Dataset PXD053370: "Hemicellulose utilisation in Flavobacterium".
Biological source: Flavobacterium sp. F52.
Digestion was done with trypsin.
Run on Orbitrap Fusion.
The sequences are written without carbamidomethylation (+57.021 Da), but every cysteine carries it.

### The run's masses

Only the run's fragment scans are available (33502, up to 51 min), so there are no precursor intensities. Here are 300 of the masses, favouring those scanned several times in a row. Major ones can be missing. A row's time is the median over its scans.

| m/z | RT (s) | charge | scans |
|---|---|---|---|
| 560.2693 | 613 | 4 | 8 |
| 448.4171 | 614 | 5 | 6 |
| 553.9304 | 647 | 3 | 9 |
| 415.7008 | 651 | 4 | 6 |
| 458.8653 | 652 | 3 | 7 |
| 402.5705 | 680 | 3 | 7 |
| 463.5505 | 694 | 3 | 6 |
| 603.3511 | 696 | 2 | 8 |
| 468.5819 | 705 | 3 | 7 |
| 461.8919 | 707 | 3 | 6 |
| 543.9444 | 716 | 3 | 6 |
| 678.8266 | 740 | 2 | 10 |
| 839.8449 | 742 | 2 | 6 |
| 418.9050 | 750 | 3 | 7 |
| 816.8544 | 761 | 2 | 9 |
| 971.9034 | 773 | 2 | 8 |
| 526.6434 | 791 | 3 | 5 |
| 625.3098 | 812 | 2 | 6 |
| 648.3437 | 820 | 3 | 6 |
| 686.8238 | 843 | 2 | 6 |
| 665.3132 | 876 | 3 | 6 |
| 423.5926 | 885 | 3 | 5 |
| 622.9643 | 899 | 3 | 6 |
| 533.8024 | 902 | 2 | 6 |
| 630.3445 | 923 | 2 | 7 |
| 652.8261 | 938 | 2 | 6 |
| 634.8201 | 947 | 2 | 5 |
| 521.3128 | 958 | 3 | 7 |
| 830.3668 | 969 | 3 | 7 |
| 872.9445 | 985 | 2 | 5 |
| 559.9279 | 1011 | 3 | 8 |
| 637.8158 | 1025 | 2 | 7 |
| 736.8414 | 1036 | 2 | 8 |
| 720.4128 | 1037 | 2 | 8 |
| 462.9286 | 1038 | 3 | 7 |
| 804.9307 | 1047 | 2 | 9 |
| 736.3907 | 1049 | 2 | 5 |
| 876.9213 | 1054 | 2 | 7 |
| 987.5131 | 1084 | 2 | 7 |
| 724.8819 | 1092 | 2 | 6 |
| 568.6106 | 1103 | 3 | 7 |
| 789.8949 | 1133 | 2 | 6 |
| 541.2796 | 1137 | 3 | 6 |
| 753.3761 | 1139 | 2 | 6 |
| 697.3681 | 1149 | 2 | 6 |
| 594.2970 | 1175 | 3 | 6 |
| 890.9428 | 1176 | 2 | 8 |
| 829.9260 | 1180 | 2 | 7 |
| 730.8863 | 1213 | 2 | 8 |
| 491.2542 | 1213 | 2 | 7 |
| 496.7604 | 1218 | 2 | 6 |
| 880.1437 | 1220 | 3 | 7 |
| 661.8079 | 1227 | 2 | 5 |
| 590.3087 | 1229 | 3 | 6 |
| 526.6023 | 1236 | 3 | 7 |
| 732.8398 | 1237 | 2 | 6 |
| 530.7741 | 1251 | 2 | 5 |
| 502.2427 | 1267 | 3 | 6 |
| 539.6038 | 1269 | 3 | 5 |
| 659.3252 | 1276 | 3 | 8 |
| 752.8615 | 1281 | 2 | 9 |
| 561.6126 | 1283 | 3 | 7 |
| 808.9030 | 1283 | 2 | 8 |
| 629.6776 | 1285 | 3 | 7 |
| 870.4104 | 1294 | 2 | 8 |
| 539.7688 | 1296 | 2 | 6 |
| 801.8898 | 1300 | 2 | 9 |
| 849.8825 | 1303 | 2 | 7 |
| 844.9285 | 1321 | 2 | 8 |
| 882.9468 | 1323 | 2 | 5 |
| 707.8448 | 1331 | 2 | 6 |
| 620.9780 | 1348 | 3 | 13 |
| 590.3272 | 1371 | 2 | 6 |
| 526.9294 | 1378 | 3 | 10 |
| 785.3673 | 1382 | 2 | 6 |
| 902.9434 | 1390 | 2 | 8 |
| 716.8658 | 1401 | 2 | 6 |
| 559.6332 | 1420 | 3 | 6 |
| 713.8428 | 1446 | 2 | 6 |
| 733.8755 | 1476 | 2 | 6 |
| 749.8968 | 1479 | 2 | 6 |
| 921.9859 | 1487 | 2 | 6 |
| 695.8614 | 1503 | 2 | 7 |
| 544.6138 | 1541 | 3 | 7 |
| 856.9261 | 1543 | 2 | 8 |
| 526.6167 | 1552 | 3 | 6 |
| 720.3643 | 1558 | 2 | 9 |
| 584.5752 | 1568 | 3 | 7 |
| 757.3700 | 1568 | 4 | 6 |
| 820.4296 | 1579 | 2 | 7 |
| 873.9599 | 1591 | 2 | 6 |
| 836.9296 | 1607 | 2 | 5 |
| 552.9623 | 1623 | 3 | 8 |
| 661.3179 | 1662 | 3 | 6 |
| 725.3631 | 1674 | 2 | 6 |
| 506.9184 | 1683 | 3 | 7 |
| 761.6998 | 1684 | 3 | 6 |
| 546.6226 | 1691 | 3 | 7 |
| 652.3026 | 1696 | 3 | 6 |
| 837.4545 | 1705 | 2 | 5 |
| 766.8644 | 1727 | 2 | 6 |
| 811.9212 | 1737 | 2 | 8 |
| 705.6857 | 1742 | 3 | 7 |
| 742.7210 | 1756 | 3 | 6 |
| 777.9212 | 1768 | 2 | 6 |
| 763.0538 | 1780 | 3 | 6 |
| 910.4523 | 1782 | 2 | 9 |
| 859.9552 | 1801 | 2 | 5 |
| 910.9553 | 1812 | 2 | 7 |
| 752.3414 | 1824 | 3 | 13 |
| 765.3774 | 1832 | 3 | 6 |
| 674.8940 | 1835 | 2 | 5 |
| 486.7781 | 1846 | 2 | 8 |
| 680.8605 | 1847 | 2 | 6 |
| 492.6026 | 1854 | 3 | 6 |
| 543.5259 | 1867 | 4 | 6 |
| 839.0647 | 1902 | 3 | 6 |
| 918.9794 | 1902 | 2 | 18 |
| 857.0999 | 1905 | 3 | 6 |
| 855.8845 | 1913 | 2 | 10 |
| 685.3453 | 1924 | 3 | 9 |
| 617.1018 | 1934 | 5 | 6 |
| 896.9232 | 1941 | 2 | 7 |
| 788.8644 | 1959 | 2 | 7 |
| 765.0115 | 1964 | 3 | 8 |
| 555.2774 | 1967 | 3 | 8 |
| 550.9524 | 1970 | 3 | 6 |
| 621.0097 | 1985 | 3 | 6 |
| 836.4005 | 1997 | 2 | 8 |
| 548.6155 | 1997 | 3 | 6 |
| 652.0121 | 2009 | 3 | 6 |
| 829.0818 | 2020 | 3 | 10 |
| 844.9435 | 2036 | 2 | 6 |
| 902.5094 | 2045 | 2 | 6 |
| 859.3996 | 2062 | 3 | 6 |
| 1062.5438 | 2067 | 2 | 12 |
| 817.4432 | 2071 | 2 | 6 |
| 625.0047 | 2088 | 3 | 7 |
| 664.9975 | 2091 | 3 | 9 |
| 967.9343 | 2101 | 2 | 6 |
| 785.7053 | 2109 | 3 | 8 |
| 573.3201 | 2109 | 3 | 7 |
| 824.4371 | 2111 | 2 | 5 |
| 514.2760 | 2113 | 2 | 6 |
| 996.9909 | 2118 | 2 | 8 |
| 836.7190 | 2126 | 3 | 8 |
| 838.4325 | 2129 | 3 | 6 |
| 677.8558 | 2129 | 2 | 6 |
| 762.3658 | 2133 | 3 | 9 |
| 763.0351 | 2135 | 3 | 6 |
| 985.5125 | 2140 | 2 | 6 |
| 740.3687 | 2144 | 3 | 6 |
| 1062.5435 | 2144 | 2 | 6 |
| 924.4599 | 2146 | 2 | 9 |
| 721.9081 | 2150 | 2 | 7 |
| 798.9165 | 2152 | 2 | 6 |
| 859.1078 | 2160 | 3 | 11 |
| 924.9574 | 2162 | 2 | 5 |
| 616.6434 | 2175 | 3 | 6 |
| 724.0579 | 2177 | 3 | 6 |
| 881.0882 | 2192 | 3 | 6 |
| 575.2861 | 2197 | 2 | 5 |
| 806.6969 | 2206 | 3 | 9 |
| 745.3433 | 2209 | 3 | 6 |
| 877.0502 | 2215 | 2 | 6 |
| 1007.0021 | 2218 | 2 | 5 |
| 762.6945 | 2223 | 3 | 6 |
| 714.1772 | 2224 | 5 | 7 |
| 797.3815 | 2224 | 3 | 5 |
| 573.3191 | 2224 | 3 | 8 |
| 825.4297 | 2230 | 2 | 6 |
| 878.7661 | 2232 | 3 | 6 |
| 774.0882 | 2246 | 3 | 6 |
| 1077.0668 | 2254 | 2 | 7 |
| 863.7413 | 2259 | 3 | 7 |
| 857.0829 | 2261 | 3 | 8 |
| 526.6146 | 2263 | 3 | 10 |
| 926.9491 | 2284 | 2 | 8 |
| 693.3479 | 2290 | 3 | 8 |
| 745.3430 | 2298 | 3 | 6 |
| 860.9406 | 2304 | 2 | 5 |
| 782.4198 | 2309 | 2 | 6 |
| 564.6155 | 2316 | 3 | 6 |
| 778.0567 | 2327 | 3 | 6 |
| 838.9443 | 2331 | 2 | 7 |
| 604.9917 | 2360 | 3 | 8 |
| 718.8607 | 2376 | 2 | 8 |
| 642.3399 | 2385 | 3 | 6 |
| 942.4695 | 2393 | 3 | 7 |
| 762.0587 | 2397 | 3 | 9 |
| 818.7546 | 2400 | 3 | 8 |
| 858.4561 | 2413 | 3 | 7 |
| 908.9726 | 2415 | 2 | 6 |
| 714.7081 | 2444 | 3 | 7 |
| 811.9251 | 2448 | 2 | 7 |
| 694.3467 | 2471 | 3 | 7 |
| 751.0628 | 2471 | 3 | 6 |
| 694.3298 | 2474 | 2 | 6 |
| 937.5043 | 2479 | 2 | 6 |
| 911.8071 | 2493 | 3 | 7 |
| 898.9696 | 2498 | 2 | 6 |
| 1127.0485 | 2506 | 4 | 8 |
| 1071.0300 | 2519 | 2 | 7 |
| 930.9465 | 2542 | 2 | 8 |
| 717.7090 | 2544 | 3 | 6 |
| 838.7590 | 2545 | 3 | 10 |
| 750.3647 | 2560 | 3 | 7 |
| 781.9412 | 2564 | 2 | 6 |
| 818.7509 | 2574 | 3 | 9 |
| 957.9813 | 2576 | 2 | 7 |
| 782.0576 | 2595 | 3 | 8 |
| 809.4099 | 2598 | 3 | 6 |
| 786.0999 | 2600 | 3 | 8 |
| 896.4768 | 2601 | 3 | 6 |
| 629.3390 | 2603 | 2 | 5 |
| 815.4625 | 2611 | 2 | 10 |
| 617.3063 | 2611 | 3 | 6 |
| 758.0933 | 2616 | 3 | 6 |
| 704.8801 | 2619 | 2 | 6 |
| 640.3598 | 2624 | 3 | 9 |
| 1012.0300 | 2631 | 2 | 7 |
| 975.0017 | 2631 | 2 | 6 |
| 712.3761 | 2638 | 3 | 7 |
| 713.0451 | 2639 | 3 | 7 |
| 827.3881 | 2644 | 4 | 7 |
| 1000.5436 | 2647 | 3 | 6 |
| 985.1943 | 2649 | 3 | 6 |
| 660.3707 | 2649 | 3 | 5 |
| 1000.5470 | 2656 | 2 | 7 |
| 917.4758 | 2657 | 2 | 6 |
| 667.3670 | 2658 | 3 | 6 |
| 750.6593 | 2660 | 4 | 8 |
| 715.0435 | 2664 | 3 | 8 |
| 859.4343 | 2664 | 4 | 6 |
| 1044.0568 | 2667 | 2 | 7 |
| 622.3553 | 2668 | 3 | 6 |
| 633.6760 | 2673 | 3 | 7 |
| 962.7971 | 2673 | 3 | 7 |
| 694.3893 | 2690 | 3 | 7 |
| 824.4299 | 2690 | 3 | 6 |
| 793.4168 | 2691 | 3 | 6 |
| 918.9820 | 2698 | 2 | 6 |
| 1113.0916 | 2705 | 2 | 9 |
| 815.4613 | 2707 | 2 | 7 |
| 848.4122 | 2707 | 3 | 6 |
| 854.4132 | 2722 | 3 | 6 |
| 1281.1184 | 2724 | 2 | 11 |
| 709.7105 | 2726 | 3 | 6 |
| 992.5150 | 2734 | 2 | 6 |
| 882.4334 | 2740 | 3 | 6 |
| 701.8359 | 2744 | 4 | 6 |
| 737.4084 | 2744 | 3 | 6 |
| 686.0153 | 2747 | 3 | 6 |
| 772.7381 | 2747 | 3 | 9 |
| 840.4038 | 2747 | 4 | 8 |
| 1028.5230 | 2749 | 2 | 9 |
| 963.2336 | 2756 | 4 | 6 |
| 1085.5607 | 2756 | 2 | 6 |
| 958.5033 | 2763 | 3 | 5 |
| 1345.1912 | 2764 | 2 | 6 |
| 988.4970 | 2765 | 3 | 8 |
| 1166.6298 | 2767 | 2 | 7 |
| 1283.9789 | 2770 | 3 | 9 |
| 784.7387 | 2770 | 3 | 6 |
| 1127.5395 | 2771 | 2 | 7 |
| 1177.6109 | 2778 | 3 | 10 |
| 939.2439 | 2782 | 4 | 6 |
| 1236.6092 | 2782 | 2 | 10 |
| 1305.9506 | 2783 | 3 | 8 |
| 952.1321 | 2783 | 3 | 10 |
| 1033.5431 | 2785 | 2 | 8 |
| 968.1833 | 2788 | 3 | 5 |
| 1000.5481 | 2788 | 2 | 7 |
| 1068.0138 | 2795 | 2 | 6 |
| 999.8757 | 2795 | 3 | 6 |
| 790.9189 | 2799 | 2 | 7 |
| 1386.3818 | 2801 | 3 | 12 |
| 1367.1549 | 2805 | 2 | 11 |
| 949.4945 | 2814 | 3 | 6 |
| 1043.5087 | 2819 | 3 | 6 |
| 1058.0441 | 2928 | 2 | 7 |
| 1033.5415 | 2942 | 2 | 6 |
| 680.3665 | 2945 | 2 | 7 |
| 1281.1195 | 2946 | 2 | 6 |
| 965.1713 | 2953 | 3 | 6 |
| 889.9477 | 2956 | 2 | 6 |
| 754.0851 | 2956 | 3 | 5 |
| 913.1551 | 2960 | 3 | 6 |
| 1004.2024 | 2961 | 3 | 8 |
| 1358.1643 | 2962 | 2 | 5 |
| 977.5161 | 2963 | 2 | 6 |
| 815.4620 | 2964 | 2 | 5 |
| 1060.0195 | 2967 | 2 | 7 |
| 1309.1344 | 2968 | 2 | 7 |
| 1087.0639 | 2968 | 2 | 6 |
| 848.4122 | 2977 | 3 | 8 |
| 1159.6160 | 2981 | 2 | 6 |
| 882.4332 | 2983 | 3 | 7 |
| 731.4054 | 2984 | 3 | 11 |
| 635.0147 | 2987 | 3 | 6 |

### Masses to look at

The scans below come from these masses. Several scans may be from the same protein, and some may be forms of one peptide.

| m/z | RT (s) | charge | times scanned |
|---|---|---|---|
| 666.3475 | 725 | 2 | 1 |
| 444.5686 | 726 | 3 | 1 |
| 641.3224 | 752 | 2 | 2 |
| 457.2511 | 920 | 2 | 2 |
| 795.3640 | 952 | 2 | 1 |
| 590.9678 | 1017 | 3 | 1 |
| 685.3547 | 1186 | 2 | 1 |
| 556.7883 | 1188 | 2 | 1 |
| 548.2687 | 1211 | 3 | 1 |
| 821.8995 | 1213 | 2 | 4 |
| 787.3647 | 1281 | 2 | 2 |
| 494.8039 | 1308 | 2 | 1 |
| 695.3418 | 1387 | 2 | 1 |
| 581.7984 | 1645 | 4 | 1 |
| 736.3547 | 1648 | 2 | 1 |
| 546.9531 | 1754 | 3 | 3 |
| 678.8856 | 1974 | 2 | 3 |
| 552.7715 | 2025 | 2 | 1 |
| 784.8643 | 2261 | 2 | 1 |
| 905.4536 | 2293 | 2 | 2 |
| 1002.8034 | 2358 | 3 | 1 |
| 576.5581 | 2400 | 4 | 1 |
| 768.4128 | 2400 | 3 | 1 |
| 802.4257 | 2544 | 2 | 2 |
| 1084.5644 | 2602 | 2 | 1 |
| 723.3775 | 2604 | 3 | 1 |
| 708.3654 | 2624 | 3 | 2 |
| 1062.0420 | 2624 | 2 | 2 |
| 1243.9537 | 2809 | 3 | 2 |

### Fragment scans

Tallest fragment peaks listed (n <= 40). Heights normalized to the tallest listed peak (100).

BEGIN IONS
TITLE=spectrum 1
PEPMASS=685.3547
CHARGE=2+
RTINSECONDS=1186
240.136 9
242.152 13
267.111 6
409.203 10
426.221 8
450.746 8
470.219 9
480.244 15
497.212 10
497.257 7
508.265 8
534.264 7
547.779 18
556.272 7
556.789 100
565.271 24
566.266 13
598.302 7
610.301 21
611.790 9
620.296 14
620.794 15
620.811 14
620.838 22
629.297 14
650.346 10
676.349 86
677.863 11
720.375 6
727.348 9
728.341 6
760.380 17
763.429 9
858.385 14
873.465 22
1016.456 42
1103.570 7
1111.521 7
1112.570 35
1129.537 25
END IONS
Best hit: EKPDHLAVAFDK (confidence 0.99)
From: DNA polymerase I (polA, A0AAC9CZX7, Flavobacterium anhuiense)
Peak annotations:
ion	m/z
y3+	409.203
y4+	480.244
y6+	650.346
y7+	763.429
y8++	450.746
y9++	508.265
y10+	1112.570
y10++	556.789
y11++	620.838
b4+	470.219
b6+	720.375
y10-H2O++	547.779
b2-H2O+	240.136
p-H2O++	676.349
internal PDHLA	534.264
Another precursor seems to contribute: LQLGTMETANHR, 2+, precursor 685.84. Ions: y3+ 426.221, y4+ 497.257, y5+ 598.302, y6+ 727.348, y7+ 858.385, y9+ 1016.456, y10+ 1129.537

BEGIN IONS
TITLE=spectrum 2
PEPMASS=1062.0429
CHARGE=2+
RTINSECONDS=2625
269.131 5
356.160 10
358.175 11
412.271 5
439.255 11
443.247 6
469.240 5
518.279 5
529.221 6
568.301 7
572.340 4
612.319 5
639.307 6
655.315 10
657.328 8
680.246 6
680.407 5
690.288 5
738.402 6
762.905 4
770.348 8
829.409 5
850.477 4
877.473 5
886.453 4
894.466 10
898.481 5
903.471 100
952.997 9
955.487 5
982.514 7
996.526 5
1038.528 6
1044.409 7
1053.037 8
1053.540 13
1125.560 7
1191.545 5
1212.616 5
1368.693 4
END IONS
Best hit: MSVPLEVELGLGKDWLEAH (confidence 0.99)
From: a variant or close relative of DNA polymerase I (polA, A0AAC9CZX7, Flavobacterium anhuiense)
Peak annotations:
ion	m/z
y3+	356.160
y4+	469.240
y5+	655.315
y6+	770.348
y10+	1125.560
y16++	903.471
y17++	952.997
y18++	996.526
b6+	657.328
y16-H2O++	894.466
b6-H2O+	639.307
p-H2O++	1053.037
p-NH3++	1053.540
internal VPLE	439.255
internal PLEVE	568.301

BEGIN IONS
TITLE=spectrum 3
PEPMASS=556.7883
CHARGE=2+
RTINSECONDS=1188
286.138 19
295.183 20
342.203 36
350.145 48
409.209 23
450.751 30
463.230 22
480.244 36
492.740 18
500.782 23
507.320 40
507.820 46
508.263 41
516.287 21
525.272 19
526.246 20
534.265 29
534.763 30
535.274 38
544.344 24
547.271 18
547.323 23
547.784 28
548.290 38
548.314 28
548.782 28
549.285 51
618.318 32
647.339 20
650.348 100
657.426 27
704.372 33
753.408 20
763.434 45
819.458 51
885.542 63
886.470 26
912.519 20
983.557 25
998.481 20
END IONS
Relative to scan 1, this peptide measures about 257.13 Da lighter. Recurring here: that scan's y3+, y4+, y6+, y7+, y8++ and y9++.
Best hit: PDHLAVAFDK (confidence 0.99)
From: DNA polymerase I (polA, A0AAC9CZX7, Flavobacterium anhuiense)
Peak annotations:
ion	m/z
y3+	409.209
y4+	480.244
y6+	650.348
y7+	763.434
y8++	450.751
y9++	508.263
b3+	350.145
b4+	463.230
b5+	534.265
b7+	704.372
p-H2O++	547.784
p-H2O++ 13C	548.290

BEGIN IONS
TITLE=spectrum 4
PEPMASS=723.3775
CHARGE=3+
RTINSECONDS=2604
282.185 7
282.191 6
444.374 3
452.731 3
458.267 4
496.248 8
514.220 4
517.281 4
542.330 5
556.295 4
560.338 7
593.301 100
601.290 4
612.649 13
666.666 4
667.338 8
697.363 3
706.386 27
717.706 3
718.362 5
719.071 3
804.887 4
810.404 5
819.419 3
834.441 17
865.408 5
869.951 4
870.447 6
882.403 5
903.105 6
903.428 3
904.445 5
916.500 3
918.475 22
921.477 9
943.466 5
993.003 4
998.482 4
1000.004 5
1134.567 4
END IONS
Best hit: VTVFIDGSLSDLSQLPSSFR (confidence 0.90)
Peak annotations:
ion	m/z
y4+	496.248
y5+	593.301
y6+	706.386
y7+	834.441
y8+	921.477
y15++	804.887
b5+	560.338
b8+	819.419
b11+	1134.567
y8-NH3+	904.445
y8-NH3++	452.731
b3-H2O+	282.185
b5-H2O+	542.330
p-NH3+++	717.706

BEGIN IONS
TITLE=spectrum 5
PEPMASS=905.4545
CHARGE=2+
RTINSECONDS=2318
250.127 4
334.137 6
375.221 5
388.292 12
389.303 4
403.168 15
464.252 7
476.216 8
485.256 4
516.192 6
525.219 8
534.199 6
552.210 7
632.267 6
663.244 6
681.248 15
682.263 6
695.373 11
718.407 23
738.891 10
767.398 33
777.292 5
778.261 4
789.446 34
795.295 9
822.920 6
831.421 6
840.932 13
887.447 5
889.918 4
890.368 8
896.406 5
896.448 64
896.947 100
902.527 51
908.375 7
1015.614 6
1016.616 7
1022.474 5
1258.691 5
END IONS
Best hit: EFGSMENLLANTDKLK (confidence 0.99)
From: DNA polymerase I (polA, A0AAC9CZX7, Flavobacterium anhuiense)
Peak annotations:
ion	m/z
y3+	388.292
y6+	718.407
y7+	789.446
y8+	902.527
y9+	1015.614
y11+	1258.691
y12++	695.373
y13++	738.891
y14++	767.398
y15++	840.932
b3+	334.137
b5+	552.210
b6+	681.248
b7+	795.295
b8+	908.375
b4-H2O+	403.168
b5-H2O+	534.199
b6-H2O+	663.244
b7-H2O+	777.292
b7-NH3+	778.261
b8-H2O+	890.368
p-H2O++	896.448
p-NH3++	896.947
y9+ 13C	1016.616

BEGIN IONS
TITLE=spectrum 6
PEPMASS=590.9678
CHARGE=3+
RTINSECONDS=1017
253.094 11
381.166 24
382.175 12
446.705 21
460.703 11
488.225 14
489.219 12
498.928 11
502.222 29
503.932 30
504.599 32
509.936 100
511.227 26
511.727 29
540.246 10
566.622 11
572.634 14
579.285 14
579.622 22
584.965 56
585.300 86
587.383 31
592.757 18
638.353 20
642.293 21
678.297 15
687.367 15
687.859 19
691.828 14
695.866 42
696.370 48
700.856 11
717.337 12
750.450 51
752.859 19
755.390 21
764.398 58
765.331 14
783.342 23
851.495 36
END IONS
Best hit: GWHDSISHTYVVNKK (confidence 0.70); else GWHDSLSHTYVVNKK (confidence 0.30)
From: RDD family protein (BB050_01120, A0AAC9GH98, Flavobacterium anhuiense)
Peak annotations, assuming the first:
ion	m/z
y5+	587.383
y6+	750.450
y7+	851.495
y11++	638.353
y12++	695.866
y13++	764.398
y13+++	509.936
b3+	381.166
b7+	783.342
b8++	460.703
b9++	511.227
b10++	592.757
b11++	642.293
b12++	691.828
y13-H2O++	755.390
b6-H2O+	678.297
b7-H2O+	765.331
b9-H2O++	502.222
p-H2O+++	584.965
internal HD	253.094
b9++ 13C	511.727
p-H2O+++ 13C	585.300
y12++ 13C	696.370

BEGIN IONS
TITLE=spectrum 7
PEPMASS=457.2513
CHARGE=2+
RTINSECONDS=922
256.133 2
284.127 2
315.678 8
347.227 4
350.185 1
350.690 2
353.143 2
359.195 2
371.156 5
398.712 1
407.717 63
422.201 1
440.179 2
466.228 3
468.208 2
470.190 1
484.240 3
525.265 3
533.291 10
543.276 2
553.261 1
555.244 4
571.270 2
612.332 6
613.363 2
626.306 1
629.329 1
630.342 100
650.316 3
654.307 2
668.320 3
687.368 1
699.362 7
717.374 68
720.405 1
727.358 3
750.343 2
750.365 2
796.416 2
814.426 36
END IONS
Best hit: VPSPGESIK (confidence 0.99)
From: Dihydrolipoyllysine-residue succinyltransferase component of 2-oxoglutarate dehydrogenase complex (sucB, A0AAC9CZ59, Flavobacterium anhuiense)
Peak annotations:
ion	m/z
y3+	347.227
y5+	533.291
y6+	630.342
y6++	315.678
y7+	717.374
y7++	359.195
y8+	814.426
y8++	407.717
b7+	654.307
y6-H2O+	612.332
y7-H2O+	699.362
y7-H2O++	350.185
y8-H2O+	796.416
y8-H2O++	398.712
internal SPGE	371.156
internal PSPGE	468.208
internal PGESI	484.240

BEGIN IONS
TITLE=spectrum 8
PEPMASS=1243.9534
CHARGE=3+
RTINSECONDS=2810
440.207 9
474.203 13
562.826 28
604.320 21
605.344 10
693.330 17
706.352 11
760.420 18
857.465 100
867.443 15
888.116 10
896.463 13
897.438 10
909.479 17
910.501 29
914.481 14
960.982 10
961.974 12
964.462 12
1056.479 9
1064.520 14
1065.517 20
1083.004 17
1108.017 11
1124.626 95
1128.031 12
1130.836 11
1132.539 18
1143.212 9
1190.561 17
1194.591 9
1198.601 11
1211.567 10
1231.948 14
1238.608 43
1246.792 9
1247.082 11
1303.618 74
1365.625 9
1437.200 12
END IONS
Best hit: FEVERPEQVIDFLGMMGDAVDNIPGLPGVGEVTAK (confidence 0.90)
From: DNA polymerase I (polA, A0AAC9CZX7, Flavobacterium anhuiense)
Peak annotations:
ion	m/z
y6+	604.320
y8+	760.420
y9+	857.465
y12+	1124.626
y12++	562.826
y22++	1064.520
y24++	1194.591
b19++	1083.004
b20++	1132.539
b22++	1247.082
b23++	1303.618
b26++	1437.200
y18-H2O++	867.443
y19-NH3++	896.463
y20-NH3++	961.974

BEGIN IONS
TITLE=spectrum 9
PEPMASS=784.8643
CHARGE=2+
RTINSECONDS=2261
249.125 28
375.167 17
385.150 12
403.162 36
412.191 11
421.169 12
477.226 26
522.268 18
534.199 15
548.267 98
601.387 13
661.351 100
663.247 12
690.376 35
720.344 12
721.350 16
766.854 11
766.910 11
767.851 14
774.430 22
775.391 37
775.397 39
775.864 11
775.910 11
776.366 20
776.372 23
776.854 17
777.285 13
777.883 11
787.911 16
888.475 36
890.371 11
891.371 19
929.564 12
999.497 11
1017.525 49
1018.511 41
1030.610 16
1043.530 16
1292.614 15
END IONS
Relative to scan 5, this peptide measures about 241.18 Da lighter. Shifted by that mass: that scan's y6+ to 477.226 (y4+ here), y7+ to 548.267 (y5+ here), y8+ to 661.351 (y6+ here), y9+ to 774.430 (y7+ here), y11+ to 1017.525 (y9+ here).
Best hit: EFGSMENLLANTDK (confidence 0.99)
From: DNA polymerase I (polA, A0AAC9CZX7, Flavobacterium anhuiense)
Peak annotations:
ion	m/z
y4+	477.226
y5+	548.267
y6+	661.351
y7+	774.430
y8+	888.475
y9+	1017.525
y12+	1292.614
y13++	720.344
b4+	421.169
y9-H2O+	999.497
b4-H2O+	403.162
b5-H2O+	534.199
b6-H2O+	663.247
b7-H2O+	777.285
b8-H2O+	890.371
a2+	249.125
p-H2O++	775.864
p-H2O++ 13C	776.366

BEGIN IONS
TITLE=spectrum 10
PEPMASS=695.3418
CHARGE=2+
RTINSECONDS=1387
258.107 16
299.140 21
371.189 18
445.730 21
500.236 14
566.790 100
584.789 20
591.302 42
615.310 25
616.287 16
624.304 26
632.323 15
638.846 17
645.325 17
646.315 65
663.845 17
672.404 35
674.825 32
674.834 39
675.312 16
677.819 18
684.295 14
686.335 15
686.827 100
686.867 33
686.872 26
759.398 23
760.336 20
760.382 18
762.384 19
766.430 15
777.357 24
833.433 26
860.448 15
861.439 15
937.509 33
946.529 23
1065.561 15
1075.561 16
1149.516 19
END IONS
Best hit: AADIEIGEMERR (confidence 0.99)
Peak annotations:
ion	m/z
y4+	591.302
y6+	777.357
y7++	445.730
y9++	566.790
y10++	624.304
b3+	258.107
b4+	371.189
b5+	500.236
y6-NH3+	760.336
y10-H2O++	615.310
p-H2O++	686.335
p-NH3++	686.827

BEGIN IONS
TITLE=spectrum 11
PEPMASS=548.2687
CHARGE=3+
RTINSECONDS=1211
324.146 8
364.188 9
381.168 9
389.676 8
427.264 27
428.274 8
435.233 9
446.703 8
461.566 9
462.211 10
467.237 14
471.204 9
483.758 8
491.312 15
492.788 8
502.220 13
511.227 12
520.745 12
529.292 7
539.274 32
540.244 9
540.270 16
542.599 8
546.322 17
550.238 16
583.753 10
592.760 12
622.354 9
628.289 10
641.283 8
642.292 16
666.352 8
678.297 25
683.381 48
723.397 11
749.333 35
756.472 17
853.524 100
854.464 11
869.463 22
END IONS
Best hit: GWHDSISHTYVVNK (confidence 0.65); else GWHDSLSHTYVVNK (confidence 0.25)
From: RDD family protein (BB050_01120, A0AAC9GH98, Flavobacterium anhuiense)
Peak annotations, assuming the first:
ion	m/z
y5+	622.354
y6+	723.397
y12+++	467.237
b3+	381.168
b9++	511.227
b10++	592.760
b11++	642.292
b6-H2O+	678.297
b9-H2O++	502.220
b10-H2O++	583.753
p-NH3+++	542.599

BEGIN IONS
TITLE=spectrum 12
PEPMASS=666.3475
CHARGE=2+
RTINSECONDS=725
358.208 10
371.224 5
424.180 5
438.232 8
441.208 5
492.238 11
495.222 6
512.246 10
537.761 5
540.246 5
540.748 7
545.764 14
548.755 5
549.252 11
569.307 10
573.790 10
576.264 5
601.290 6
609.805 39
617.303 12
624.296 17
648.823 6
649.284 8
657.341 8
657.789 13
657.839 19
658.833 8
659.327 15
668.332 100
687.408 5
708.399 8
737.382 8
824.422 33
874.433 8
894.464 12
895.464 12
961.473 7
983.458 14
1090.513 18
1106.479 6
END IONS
Best hit: IKESHIADYQK (confidence 0.99)
Peak annotations:
ion	m/z
y3+	438.232
y5+	624.296
y6+	737.382
y7+	874.433
y8+	961.473
y9+	1090.513
y9++	545.764
y10++	609.805
b3+	371.224
b6+	708.399
b8+	894.464
y10-NH3++	601.290
p-H2O++	657.341
p-NH3++	657.839
b8+ 13C	895.464

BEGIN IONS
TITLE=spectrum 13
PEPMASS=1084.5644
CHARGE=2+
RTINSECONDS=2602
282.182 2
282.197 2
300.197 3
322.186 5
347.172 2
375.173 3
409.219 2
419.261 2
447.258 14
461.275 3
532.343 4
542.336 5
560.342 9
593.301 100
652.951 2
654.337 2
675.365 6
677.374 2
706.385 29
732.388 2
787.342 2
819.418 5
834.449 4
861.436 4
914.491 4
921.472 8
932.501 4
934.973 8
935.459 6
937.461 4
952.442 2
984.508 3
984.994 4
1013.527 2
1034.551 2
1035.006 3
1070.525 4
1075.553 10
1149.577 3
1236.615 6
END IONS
Same neutral mass as scan 4, at another charge and at about the same time. The peaks in common include that scan's b5+, b8+, y5+, y6+, y7+ and y8+.
Best hit: VTVFIDGSLSDLSQLPSSFR (confidence 0.99)
Peak annotations:
ion	m/z
y2+	322.186
y3+	409.219
y5+	593.301
y6+	706.385
y7+	834.449
y8+	921.472
y9+	1034.551
y10+	1149.577
y11+	1236.615
y16++	861.436
y17++	934.973
y18++	984.508
b4+	447.258
b5+	560.342
b6+	675.365
b7+	732.388
b8+	819.418
b9+	932.501
b3-H2O+	282.182
b5-H2O+	542.336
b9-H2O+	914.491
a4+	419.261
a5+	532.343
p-H2O++	1075.553
internal TVFI	461.275

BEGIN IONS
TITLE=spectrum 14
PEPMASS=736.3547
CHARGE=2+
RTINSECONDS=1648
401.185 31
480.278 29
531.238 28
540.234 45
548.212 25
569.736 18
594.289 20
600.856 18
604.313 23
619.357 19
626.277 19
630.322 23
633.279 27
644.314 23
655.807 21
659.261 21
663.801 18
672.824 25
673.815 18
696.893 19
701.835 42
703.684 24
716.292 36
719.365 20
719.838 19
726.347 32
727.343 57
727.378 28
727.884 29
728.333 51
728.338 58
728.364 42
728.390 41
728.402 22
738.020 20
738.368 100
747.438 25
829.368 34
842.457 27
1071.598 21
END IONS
Best hit: AGGKGDDDIYSFVK (confidence 0.90)
From: Outer membrane lipoprotein Omp16 (BB050_04297, A0AAC9GK80, Flavobacterium anhuiense)
Peak annotations:
ion	m/z
y4+	480.278
b8+	716.292
b9+	829.368
b11++	540.234
y12-NH3++	663.801
b11-H2O++	531.238
p-H2O++	727.343

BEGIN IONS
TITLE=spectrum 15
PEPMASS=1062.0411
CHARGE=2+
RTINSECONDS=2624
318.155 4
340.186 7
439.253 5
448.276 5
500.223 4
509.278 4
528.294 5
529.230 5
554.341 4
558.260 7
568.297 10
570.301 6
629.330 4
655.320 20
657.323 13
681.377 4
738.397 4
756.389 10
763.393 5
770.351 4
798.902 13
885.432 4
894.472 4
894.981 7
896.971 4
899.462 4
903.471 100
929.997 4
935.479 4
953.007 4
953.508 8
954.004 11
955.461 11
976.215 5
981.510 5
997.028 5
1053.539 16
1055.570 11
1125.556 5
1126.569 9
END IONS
The same precursor as scan 2 and at about the same time. The peaks in common include that scan's b6+, y5+, y6+, y10+, y16++ and y17++.
Best hit: MSVPLEVELGLGKDWLEAH (confidence 0.99)
From: a variant or close relative of DNA polymerase I (polA, A0AAC9CZX7, Flavobacterium anhuiense)
Peak annotations:
ion	m/z
y5+	655.320
y6+	770.351
y8+	955.461
y10+	1125.556
y16++	903.471
y17++	953.007
b5+	528.294
b6+	657.323
b7+	756.389
b8+	885.432
y16-H2O++	894.472
b7-H2O+	738.397
a6+	629.330
p-NH3++	1053.539
internal PLE	340.186
internal VPLE	439.253
internal PLEVE	568.297
internal PLEVEL	681.377
y16-H2O++ 13C	894.981
y17++ 13C	953.508
y17++ 13C2	954.004

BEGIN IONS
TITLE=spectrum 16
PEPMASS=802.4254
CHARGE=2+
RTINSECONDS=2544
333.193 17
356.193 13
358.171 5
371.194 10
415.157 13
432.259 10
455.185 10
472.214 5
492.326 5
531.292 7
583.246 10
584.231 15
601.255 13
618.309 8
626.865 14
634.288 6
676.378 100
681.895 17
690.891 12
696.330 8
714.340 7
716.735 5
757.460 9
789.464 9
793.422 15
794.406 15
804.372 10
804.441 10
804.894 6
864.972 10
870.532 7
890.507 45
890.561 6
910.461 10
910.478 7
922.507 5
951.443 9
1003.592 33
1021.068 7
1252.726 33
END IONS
Best hit: SVGNNEITIPFVWK (confidence 0.99)
Peak annotations:
ion	m/z
y2+	333.193
y3+	432.259
y5+	676.378
y6+	789.464
y7+	890.507
y8+	1003.592
b4+	358.171
b5+	472.214
b6+	601.255
b7+	714.340
b5-NH3+	455.185
b6-H2O+	583.246
b6-NH3+	584.231
b7-H2O+	696.330
b9-H2O+	910.461
p-H2O++	793.422
internal GNNE	415.157

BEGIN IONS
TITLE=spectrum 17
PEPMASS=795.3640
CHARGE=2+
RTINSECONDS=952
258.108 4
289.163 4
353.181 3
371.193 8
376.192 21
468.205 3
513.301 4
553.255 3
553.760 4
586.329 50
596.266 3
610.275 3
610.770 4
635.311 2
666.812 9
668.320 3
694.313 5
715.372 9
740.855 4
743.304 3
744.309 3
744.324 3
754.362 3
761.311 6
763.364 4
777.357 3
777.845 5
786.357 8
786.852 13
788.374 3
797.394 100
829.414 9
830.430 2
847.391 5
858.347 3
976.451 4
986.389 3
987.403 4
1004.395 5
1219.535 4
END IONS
Best hit: EQIDQM[+15.9949]NEPISNR (confidence 0.99)
Peak annotations:
ion	m/z
y2+	289.163
y3+	376.192
y5+	586.329
y6+	715.372
y7+	829.414
y8+	976.451
y10+	1219.535
y10++	610.275
y11++	666.812
b2+	258.108
b3+	371.193
b6+	761.311
b8+	1004.395
b3-H2O+	353.181
b4-H2O+	468.205
b5-H2O+	596.266
b6-H2O+	743.304
b8-H2O+	986.389
p-CH4SO++	763.364
p-H2O++	786.357
p-NH3++	786.852

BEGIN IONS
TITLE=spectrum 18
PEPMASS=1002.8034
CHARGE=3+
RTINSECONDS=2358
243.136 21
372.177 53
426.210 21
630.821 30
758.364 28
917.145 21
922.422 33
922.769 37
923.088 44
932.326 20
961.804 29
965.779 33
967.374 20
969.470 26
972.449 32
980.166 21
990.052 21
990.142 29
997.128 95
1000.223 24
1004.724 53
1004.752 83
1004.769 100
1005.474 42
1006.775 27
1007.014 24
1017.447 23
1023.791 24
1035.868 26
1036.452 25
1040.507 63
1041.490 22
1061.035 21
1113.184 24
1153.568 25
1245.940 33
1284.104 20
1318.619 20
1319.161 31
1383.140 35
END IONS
Best hit: no confident match

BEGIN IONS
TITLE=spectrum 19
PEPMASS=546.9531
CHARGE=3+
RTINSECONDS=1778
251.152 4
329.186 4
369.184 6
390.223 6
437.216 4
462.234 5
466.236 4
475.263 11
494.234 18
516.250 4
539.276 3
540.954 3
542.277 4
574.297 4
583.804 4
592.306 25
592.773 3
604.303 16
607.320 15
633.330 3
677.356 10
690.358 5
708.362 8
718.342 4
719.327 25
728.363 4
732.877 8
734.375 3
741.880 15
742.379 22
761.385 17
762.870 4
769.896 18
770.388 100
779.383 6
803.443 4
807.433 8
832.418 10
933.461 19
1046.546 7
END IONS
Best hit: HLNDLITDQNQSIK (confidence 0.90)
From: histidine kinase (UN65_14375, A0AAI8CHK1, Flavobacterium columnare)
Peak annotations:
ion	m/z
y7+	832.418
y8+	933.461
y9+	1046.546
b2+	251.152
b7+	807.433
y13-H2O++	742.379
p-H2O+++	540.954

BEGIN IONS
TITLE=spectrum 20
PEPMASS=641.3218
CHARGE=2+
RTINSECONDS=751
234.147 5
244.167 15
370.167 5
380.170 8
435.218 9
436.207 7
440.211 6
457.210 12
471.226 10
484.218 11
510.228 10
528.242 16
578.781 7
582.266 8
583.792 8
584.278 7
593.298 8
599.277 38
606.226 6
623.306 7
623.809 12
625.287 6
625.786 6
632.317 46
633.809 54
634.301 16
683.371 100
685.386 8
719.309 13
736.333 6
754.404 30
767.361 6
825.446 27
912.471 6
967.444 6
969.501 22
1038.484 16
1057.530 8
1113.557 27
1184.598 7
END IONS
Best hit: PAGSGSAAPAAEAPK (confidence 0.99)
From: Dihydrolipoyllysine-residue succinyltransferase component of 2-oxoglutarate dehydrogenase complex (sucB, A0AAC9CZ59, Flavobacterium anhuiense)
Peak annotations:
ion	m/z
y2+	244.167
y7+	683.371
y8+	754.404
y9+	825.446
y10+	912.471
y11+	969.501
y13+	1113.557
y14+	1184.598
b5+	370.167
b6+	457.210
b7+	528.242
b8+	599.277
b10+	767.361
b12+	967.444
b13+	1038.484
y14-H2O++	583.792
y14-NH3++	584.278
b7-H2O+	510.228
p-H2O++	632.317
internal PAAEA	440.211

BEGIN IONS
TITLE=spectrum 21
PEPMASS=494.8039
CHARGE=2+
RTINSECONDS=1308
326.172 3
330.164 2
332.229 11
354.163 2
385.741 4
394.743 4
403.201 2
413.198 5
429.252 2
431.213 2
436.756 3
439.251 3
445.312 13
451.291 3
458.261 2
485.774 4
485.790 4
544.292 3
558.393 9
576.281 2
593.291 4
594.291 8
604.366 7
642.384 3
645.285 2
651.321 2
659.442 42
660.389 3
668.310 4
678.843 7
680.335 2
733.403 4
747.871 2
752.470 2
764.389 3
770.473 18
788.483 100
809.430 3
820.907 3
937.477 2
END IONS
Best hit: SIETLIGKK (confidence 0.99)
From: DNA polymerase I (polA, A0AAC9CZX7, Flavobacterium anhuiense)
Peak annotations:
ion	m/z
y3+	332.229
y4+	445.312
y5+	558.393
y6+	659.442
y7+	788.483
y7++	394.743
y8++	451.291
b3+	330.164
b4+	431.213
b5+	544.292
y7-H2O+	770.473
y7-H2O++	385.741
b4-H2O+	413.198
p-H2O++	485.790

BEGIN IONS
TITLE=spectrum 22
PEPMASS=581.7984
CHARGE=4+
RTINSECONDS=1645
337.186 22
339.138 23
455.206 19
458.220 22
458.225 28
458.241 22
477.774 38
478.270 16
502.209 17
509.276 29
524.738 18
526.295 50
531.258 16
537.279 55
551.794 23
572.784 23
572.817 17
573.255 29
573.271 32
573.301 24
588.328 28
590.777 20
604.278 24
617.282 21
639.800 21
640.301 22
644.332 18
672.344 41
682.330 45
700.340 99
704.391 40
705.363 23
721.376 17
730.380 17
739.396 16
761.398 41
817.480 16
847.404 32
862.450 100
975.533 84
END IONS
Best hit: VVHGGSYFSNTTVITEEVKEK (confidence 0.90)
Peak annotations:
ion	m/z
y6+	761.398
y7+	862.450
y8+	975.533
y10++	588.328
y13++	739.396
b6+	537.279
b7+	700.340
b8+	847.404
b10++	524.738
y13-H2O++	730.380
b7-H2O+	682.330
b12-NH3++	617.282
a7+	672.344
internal HGGS	339.138

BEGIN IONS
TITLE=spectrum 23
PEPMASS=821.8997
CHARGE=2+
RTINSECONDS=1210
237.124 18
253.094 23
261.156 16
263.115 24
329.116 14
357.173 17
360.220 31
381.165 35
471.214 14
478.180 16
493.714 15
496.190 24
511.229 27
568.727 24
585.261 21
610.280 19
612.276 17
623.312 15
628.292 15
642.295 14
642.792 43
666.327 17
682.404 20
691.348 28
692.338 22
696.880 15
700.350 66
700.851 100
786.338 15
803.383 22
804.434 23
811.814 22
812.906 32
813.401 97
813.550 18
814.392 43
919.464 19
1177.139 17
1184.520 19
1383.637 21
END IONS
Best hit: GWHDSISHTYVVNK (confidence 0.70); else GWHDSLSHTYVVNK (confidence 0.30)
From: RDD family protein (BB050_01120, A0AAC9GH98, Flavobacterium anhuiense)
Peak annotations, assuming the first:
ion	m/z
y2+	261.156
y3+	360.220
y12++	700.350
b3+	381.165
b4+	496.190
b9++	511.229
b10+	1184.520
b11++	642.295
y11-NH3++	623.312
y12-H2O++	691.348
b4-H2O+	478.180
p-H2O++	812.906
p-NH3++	813.401
y12++ 13C	700.851

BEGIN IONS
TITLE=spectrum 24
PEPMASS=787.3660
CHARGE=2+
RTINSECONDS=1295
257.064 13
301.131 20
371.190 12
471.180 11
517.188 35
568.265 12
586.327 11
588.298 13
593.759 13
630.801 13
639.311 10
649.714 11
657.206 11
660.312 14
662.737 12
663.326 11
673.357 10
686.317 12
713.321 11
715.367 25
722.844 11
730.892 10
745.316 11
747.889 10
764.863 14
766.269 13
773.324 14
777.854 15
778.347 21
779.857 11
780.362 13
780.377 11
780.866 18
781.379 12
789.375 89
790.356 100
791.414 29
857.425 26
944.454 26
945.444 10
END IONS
Relative to scan 17, the neutral mass is about 16.00 Da lighter. Recurring here: scan 17's b3+, y5+ and y6+. Moved by the same mass: that scan's b6+ to 745.316.
Best hit: EQIDQMNEPISNR (confidence 0.90)
Peak annotations:
ion	m/z
y5+	586.327
y6+	715.367
y12++	722.844
b3+	371.190
b6+	745.316
y10-NH3++	593.759
p-H2O++	778.347

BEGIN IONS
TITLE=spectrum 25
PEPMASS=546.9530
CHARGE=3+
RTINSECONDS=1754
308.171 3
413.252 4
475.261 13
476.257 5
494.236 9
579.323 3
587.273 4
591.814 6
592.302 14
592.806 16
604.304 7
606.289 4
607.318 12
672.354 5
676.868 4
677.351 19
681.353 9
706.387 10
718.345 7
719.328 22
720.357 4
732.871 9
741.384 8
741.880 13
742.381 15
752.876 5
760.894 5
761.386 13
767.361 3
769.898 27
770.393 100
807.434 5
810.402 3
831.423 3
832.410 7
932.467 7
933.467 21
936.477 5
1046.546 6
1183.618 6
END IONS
Best hit: VGEGIHLTLNENSVR isolated at M+1 (confidence 0.90)
Peak annotations:
ion	m/z
y4+	475.261
y5+	604.304
y6+	718.345
y7+	831.423
y10++	591.814
y12++	676.868
y13++	741.384
y14++	769.898
b7+	706.387
b8+	807.434
y5-NH3+	587.273
y13-NH3++	732.871
y14-H2O++	760.894
y14-NH3++	761.386
internal GIH	308.171
y13++ 13C	741.880
y13++ 13C2	742.381
y14++ 13C	770.393

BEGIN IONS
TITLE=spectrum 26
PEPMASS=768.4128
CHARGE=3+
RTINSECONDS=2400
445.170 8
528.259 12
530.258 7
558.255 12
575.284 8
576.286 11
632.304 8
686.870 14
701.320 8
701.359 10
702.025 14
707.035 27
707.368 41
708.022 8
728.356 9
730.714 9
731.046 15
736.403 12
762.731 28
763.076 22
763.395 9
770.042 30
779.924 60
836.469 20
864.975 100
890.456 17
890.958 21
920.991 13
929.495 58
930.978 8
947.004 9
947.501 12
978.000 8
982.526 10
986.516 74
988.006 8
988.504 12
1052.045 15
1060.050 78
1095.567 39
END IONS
Best hit: IAFNEGISVEELLDKDNLKR (confidence 0.90)
Peak annotations:
ion	m/z
y11++	686.870
y12++	736.403
y13++	779.924
y14++	836.469
y15++	864.975
y16++	929.495
y17++	986.516
y18++	1060.050
y18+++	707.035
y19++	1095.567
y19+++	730.714
b5+	575.284
b6+	632.304
y16-NH3++	920.991
y17-NH3++	978.000
b5-NH3+	558.255
b7-NH3+	728.356
p-NH3+++	762.731
y18+++ 13C	707.368
y19+++ 13C	731.046

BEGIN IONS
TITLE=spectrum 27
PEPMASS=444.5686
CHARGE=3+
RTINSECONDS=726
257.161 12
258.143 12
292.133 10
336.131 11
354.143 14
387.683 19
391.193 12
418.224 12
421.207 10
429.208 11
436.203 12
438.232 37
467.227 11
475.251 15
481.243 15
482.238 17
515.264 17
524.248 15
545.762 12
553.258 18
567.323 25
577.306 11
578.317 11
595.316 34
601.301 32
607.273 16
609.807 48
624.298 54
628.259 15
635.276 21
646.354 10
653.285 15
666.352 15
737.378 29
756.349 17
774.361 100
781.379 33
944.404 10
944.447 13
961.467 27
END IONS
Same neutral mass as scan 12, at another charge and at about the same time. The peaks in common include scan 12's y3+, y5+, y6+, y8+, y9++ and y10++.
Best hit: IKESHIADYQK (confidence 0.99)
Peak annotations:
ion	m/z
y3+	438.232
y4+	553.258
y5+	624.298
y6+	737.378
y8+	961.467
y8++	481.243
y9++	545.762
y10++	609.807
b5+	595.316
y2-H2O+	257.161
y2-NH3+	258.143
y3-NH3+	421.207
y5-NH3+	607.273
y7-NH3++	429.208
y8-NH3+	944.447
b5-H2O+	577.306
a5+	567.323
p++	666.352

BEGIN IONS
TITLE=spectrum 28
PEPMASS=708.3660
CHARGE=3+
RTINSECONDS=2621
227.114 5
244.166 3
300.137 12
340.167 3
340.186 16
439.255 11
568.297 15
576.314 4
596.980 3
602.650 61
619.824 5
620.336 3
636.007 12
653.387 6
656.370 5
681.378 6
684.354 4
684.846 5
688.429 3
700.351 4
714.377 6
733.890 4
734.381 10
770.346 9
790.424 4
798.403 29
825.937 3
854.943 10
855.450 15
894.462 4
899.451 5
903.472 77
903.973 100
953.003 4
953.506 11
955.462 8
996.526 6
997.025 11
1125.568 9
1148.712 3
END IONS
Same neutral mass as scan 2, at another charge and at about the same time. Recurring here: that scan's y6+, y10+, y16++, y17++ and y18++.
Best hit: MSVPLEVELGLGKDWLEAH (confidence 0.99)
From: a variant or close relative of DNA polymerase I (polA, A0AAC9CZX7, Flavobacterium anhuiense)
Peak annotations:
ion	m/z
y2+	227.114
y6+	770.346
y8+	955.462
y10+	1125.568
y11++	619.824
y12++	684.354
y13++	733.890
y14++	798.403
y15++	854.943
y16++	903.472
y16+++	602.650
y17++	953.003
y18++	996.526
y16-H2O++	894.462
b3-H2O+	300.137
internal PLE	340.186
internal VPLE	439.255
internal PLEVE	568.297
internal PLEVEL	681.378
y15++ 13C	855.450
y16++ 13C	903.973
y18++ 13C	997.025

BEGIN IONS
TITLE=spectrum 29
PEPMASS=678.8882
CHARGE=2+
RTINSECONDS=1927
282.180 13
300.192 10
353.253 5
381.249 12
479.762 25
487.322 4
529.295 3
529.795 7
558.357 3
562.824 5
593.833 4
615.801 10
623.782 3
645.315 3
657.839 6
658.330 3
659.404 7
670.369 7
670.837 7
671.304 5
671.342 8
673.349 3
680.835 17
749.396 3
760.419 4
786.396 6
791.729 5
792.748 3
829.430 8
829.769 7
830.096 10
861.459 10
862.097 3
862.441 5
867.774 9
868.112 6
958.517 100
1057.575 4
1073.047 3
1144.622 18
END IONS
Best hit: LVSVPSDTALGGLK (confidence 0.99)
Peak annotations:
ion	m/z
y5+	487.322
y6+	558.357
y7+	659.404
y9+	861.459
y10+	958.517
y10++	479.762
y11+	1057.575
y11++	529.295
y12+	1144.622
b3+	300.192
b3-H2O+	282.180
b4-H2O+	381.249
p-NH3++	670.369

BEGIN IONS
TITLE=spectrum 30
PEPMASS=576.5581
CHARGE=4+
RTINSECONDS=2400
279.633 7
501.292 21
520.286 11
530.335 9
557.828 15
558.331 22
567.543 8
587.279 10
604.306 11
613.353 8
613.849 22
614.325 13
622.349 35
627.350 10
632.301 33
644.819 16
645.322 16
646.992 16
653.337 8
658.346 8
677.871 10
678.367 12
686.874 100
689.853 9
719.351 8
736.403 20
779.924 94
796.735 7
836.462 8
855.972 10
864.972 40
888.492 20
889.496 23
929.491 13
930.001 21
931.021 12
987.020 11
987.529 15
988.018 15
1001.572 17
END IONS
Same neutral mass as scan 26, in a different charge state and at about the same time. The peaks in common include that scan's b6+, y11++, y12++, y13++, y14++, y15++ and y16++.
Best hit: IAFNEGISVEELLDKDNLKR (confidence 0.99)
Peak annotations:
ion	m/z
y4+	530.335
y7+	888.492
y8+	1001.572
y8++	501.292
y9++	557.828
y10++	622.349
y11++	686.874
y12++	736.403
y13++	779.924
y13+++	520.286
y14++	836.462
y15++	864.972
y16++	929.491
b6+	632.301
y5-H2O+	627.350
y10-H2O++	613.353
y10-NH3++	613.849
y11-H2O++	677.871
y11-NH3++	678.367
y15-H2O++	855.972
a6+	604.306
y7+ 13C	889.496
y16++ 13C	930.001

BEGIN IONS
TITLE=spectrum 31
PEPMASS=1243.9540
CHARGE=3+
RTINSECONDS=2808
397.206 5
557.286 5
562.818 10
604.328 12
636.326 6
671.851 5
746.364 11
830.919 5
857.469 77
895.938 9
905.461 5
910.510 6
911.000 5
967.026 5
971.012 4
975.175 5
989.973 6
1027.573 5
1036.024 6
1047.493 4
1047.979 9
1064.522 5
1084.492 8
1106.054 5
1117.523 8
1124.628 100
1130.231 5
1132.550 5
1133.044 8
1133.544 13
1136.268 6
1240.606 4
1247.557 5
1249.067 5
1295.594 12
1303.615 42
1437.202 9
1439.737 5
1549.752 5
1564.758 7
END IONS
The same precursor as scan 8 and at about the same time. The peaks in common include scan 8's b20++, b23++, b26++, y6+, y9+, y12+, y12++ and y22++.
Best hit: FEVERPEQVIDFLGMMGDAVDNIPGLPGVGEVTAK (confidence 0.90)
From: DNA polymerase I (polA, A0AAC9CZX7, Flavobacterium anhuiense)
Peak annotations:
ion	m/z
y6+	604.328
y9+	857.469
y11+	1027.573
y12+	1124.628
y12++	562.818
y21++	1036.024
y22++	1064.522
b15++	895.938
b17++	989.973
b18++	1047.493
b20++	1132.550
b23++	1303.615
b26++	1437.202
b20++ 13C	1133.044
b20++ 13C2	1133.544

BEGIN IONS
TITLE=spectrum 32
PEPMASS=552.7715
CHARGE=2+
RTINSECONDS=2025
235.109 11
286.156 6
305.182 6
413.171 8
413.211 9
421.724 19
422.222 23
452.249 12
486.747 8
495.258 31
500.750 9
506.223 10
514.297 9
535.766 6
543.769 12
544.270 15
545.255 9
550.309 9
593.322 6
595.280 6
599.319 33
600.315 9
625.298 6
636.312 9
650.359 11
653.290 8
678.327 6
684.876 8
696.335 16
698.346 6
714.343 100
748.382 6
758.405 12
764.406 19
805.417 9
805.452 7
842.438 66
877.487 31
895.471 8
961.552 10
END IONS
Best hit: DFKDFFGTK (confidence 0.99)
From: Linoleoyl-CoA desaturase (SAMN02927916_2605, A0ABY0LUW2, Flavobacterium anhuiense)
Peak annotations:
ion	m/z
y3+	305.182
y4+	452.249
y5+	599.319
y6+	714.343
y7+	842.438
y7++	421.724
y8++	495.258
b4+	506.223
b5+	653.290
y6-H2O+	696.335
y7-NH3++	413.211
y8-NH3++	486.747
a2+	235.109
a5+	625.298
p-H2O++	543.769
p-H2O++ 13C	544.270

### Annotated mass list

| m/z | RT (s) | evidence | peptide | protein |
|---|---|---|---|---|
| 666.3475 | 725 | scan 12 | IKESHIADYQK | - |
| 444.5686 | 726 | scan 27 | IKESHIADYQK | - |
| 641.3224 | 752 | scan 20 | PAGSGSAAPAAEAPK | sucB |
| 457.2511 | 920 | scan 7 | VPSPGESIK | sucB |
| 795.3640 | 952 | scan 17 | EQIDQM[+15.9949]NEPISNR | - |
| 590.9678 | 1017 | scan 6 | GWHDSISHTYVVNKK (I or L uncertain) | RDD family protein (A0AAC9GH98) |
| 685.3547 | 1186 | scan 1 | EKPDHLAVAFDK | polA |
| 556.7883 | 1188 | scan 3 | PDHLAVAFDK | polA |
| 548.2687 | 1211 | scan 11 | GWHDSISHTYVVNK (I or L uncertain) | RDD family protein (A0AAC9GH98) |
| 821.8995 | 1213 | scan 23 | GWHDSISHTYVVNK (I or L uncertain) | RDD family protein (A0AAC9GH98) |
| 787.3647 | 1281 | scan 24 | EQIDQMNEPISNR | - |
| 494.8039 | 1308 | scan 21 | SIETLIGKK | polA |
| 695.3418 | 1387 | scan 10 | AADIEIGEMERR | - |
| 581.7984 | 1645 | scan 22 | VVHGGSYFSNTTVITEEVKEK | - |
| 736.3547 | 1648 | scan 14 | AGGKGDDDIYSFVK | Outer membrane lipoprotein Omp16 (A0AAC9GK80) |
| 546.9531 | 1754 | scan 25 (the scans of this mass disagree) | VGEGIHLTLNENSVR isolated at M+1 | - |
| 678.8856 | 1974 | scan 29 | LVSVPSDTALGGLK | - |
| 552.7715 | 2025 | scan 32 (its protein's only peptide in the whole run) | DFKDFFGTK | Linoleoyl-CoA desaturase (A0ABY0LUW2) (rests on one peptide) |
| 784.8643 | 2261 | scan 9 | EFGSMENLLANTDK | polA |
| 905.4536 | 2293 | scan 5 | EFGSMENLLANTDKLK | polA |
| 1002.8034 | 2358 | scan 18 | unlabelled | - |
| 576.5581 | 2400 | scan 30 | IAFNEGISVEELLDKDNLKR | - |
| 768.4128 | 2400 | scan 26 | IAFNEGISVEELLDKDNLKR | - |
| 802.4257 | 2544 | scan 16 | SVGNNEITIPFVWK | - |
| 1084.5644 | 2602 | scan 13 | VTVFIDGSLSDLSQLPSSFR | - |
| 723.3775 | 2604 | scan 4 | VTVFIDGSLSDLSQLPSSFR | - |
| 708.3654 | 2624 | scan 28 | MSVPLEVELGLGKDWLEAH | a variant or close relative of polA |
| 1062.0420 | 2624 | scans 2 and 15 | MSVPLEVELGLGKDWLEAH | a variant or close relative of polA |
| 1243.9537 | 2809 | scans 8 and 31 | FEVERPEQVIDFLGMMGDAVDNIPGLPGVGEVTAK | polA |

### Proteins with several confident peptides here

- Scans 1, 2, 3, 5, 8, 9, 15, 21, 28 and 31: 7 peptides of DNA polymerase I (polA, A0AAC9CZX7, Flavobacterium anhuiense) or of its close relatives.
- Scans 6, 11 and 23: 2 peptides of RDD family protein (BB050_01120, A0AAC9GH98, Flavobacterium anhuiense). These scans cover residues 131-145 of its 166 residues.
- Scans 7 and 20: 2 peptides of Dihydrolipoyllysine-residue succinyltransferase component of 2-oxoglutarate dehydrogenase complex (sucB, A0AAC9CZ59, Flavobacterium anhuiense). These scans cover residues 20-28 and 95-109 of its 429 residues.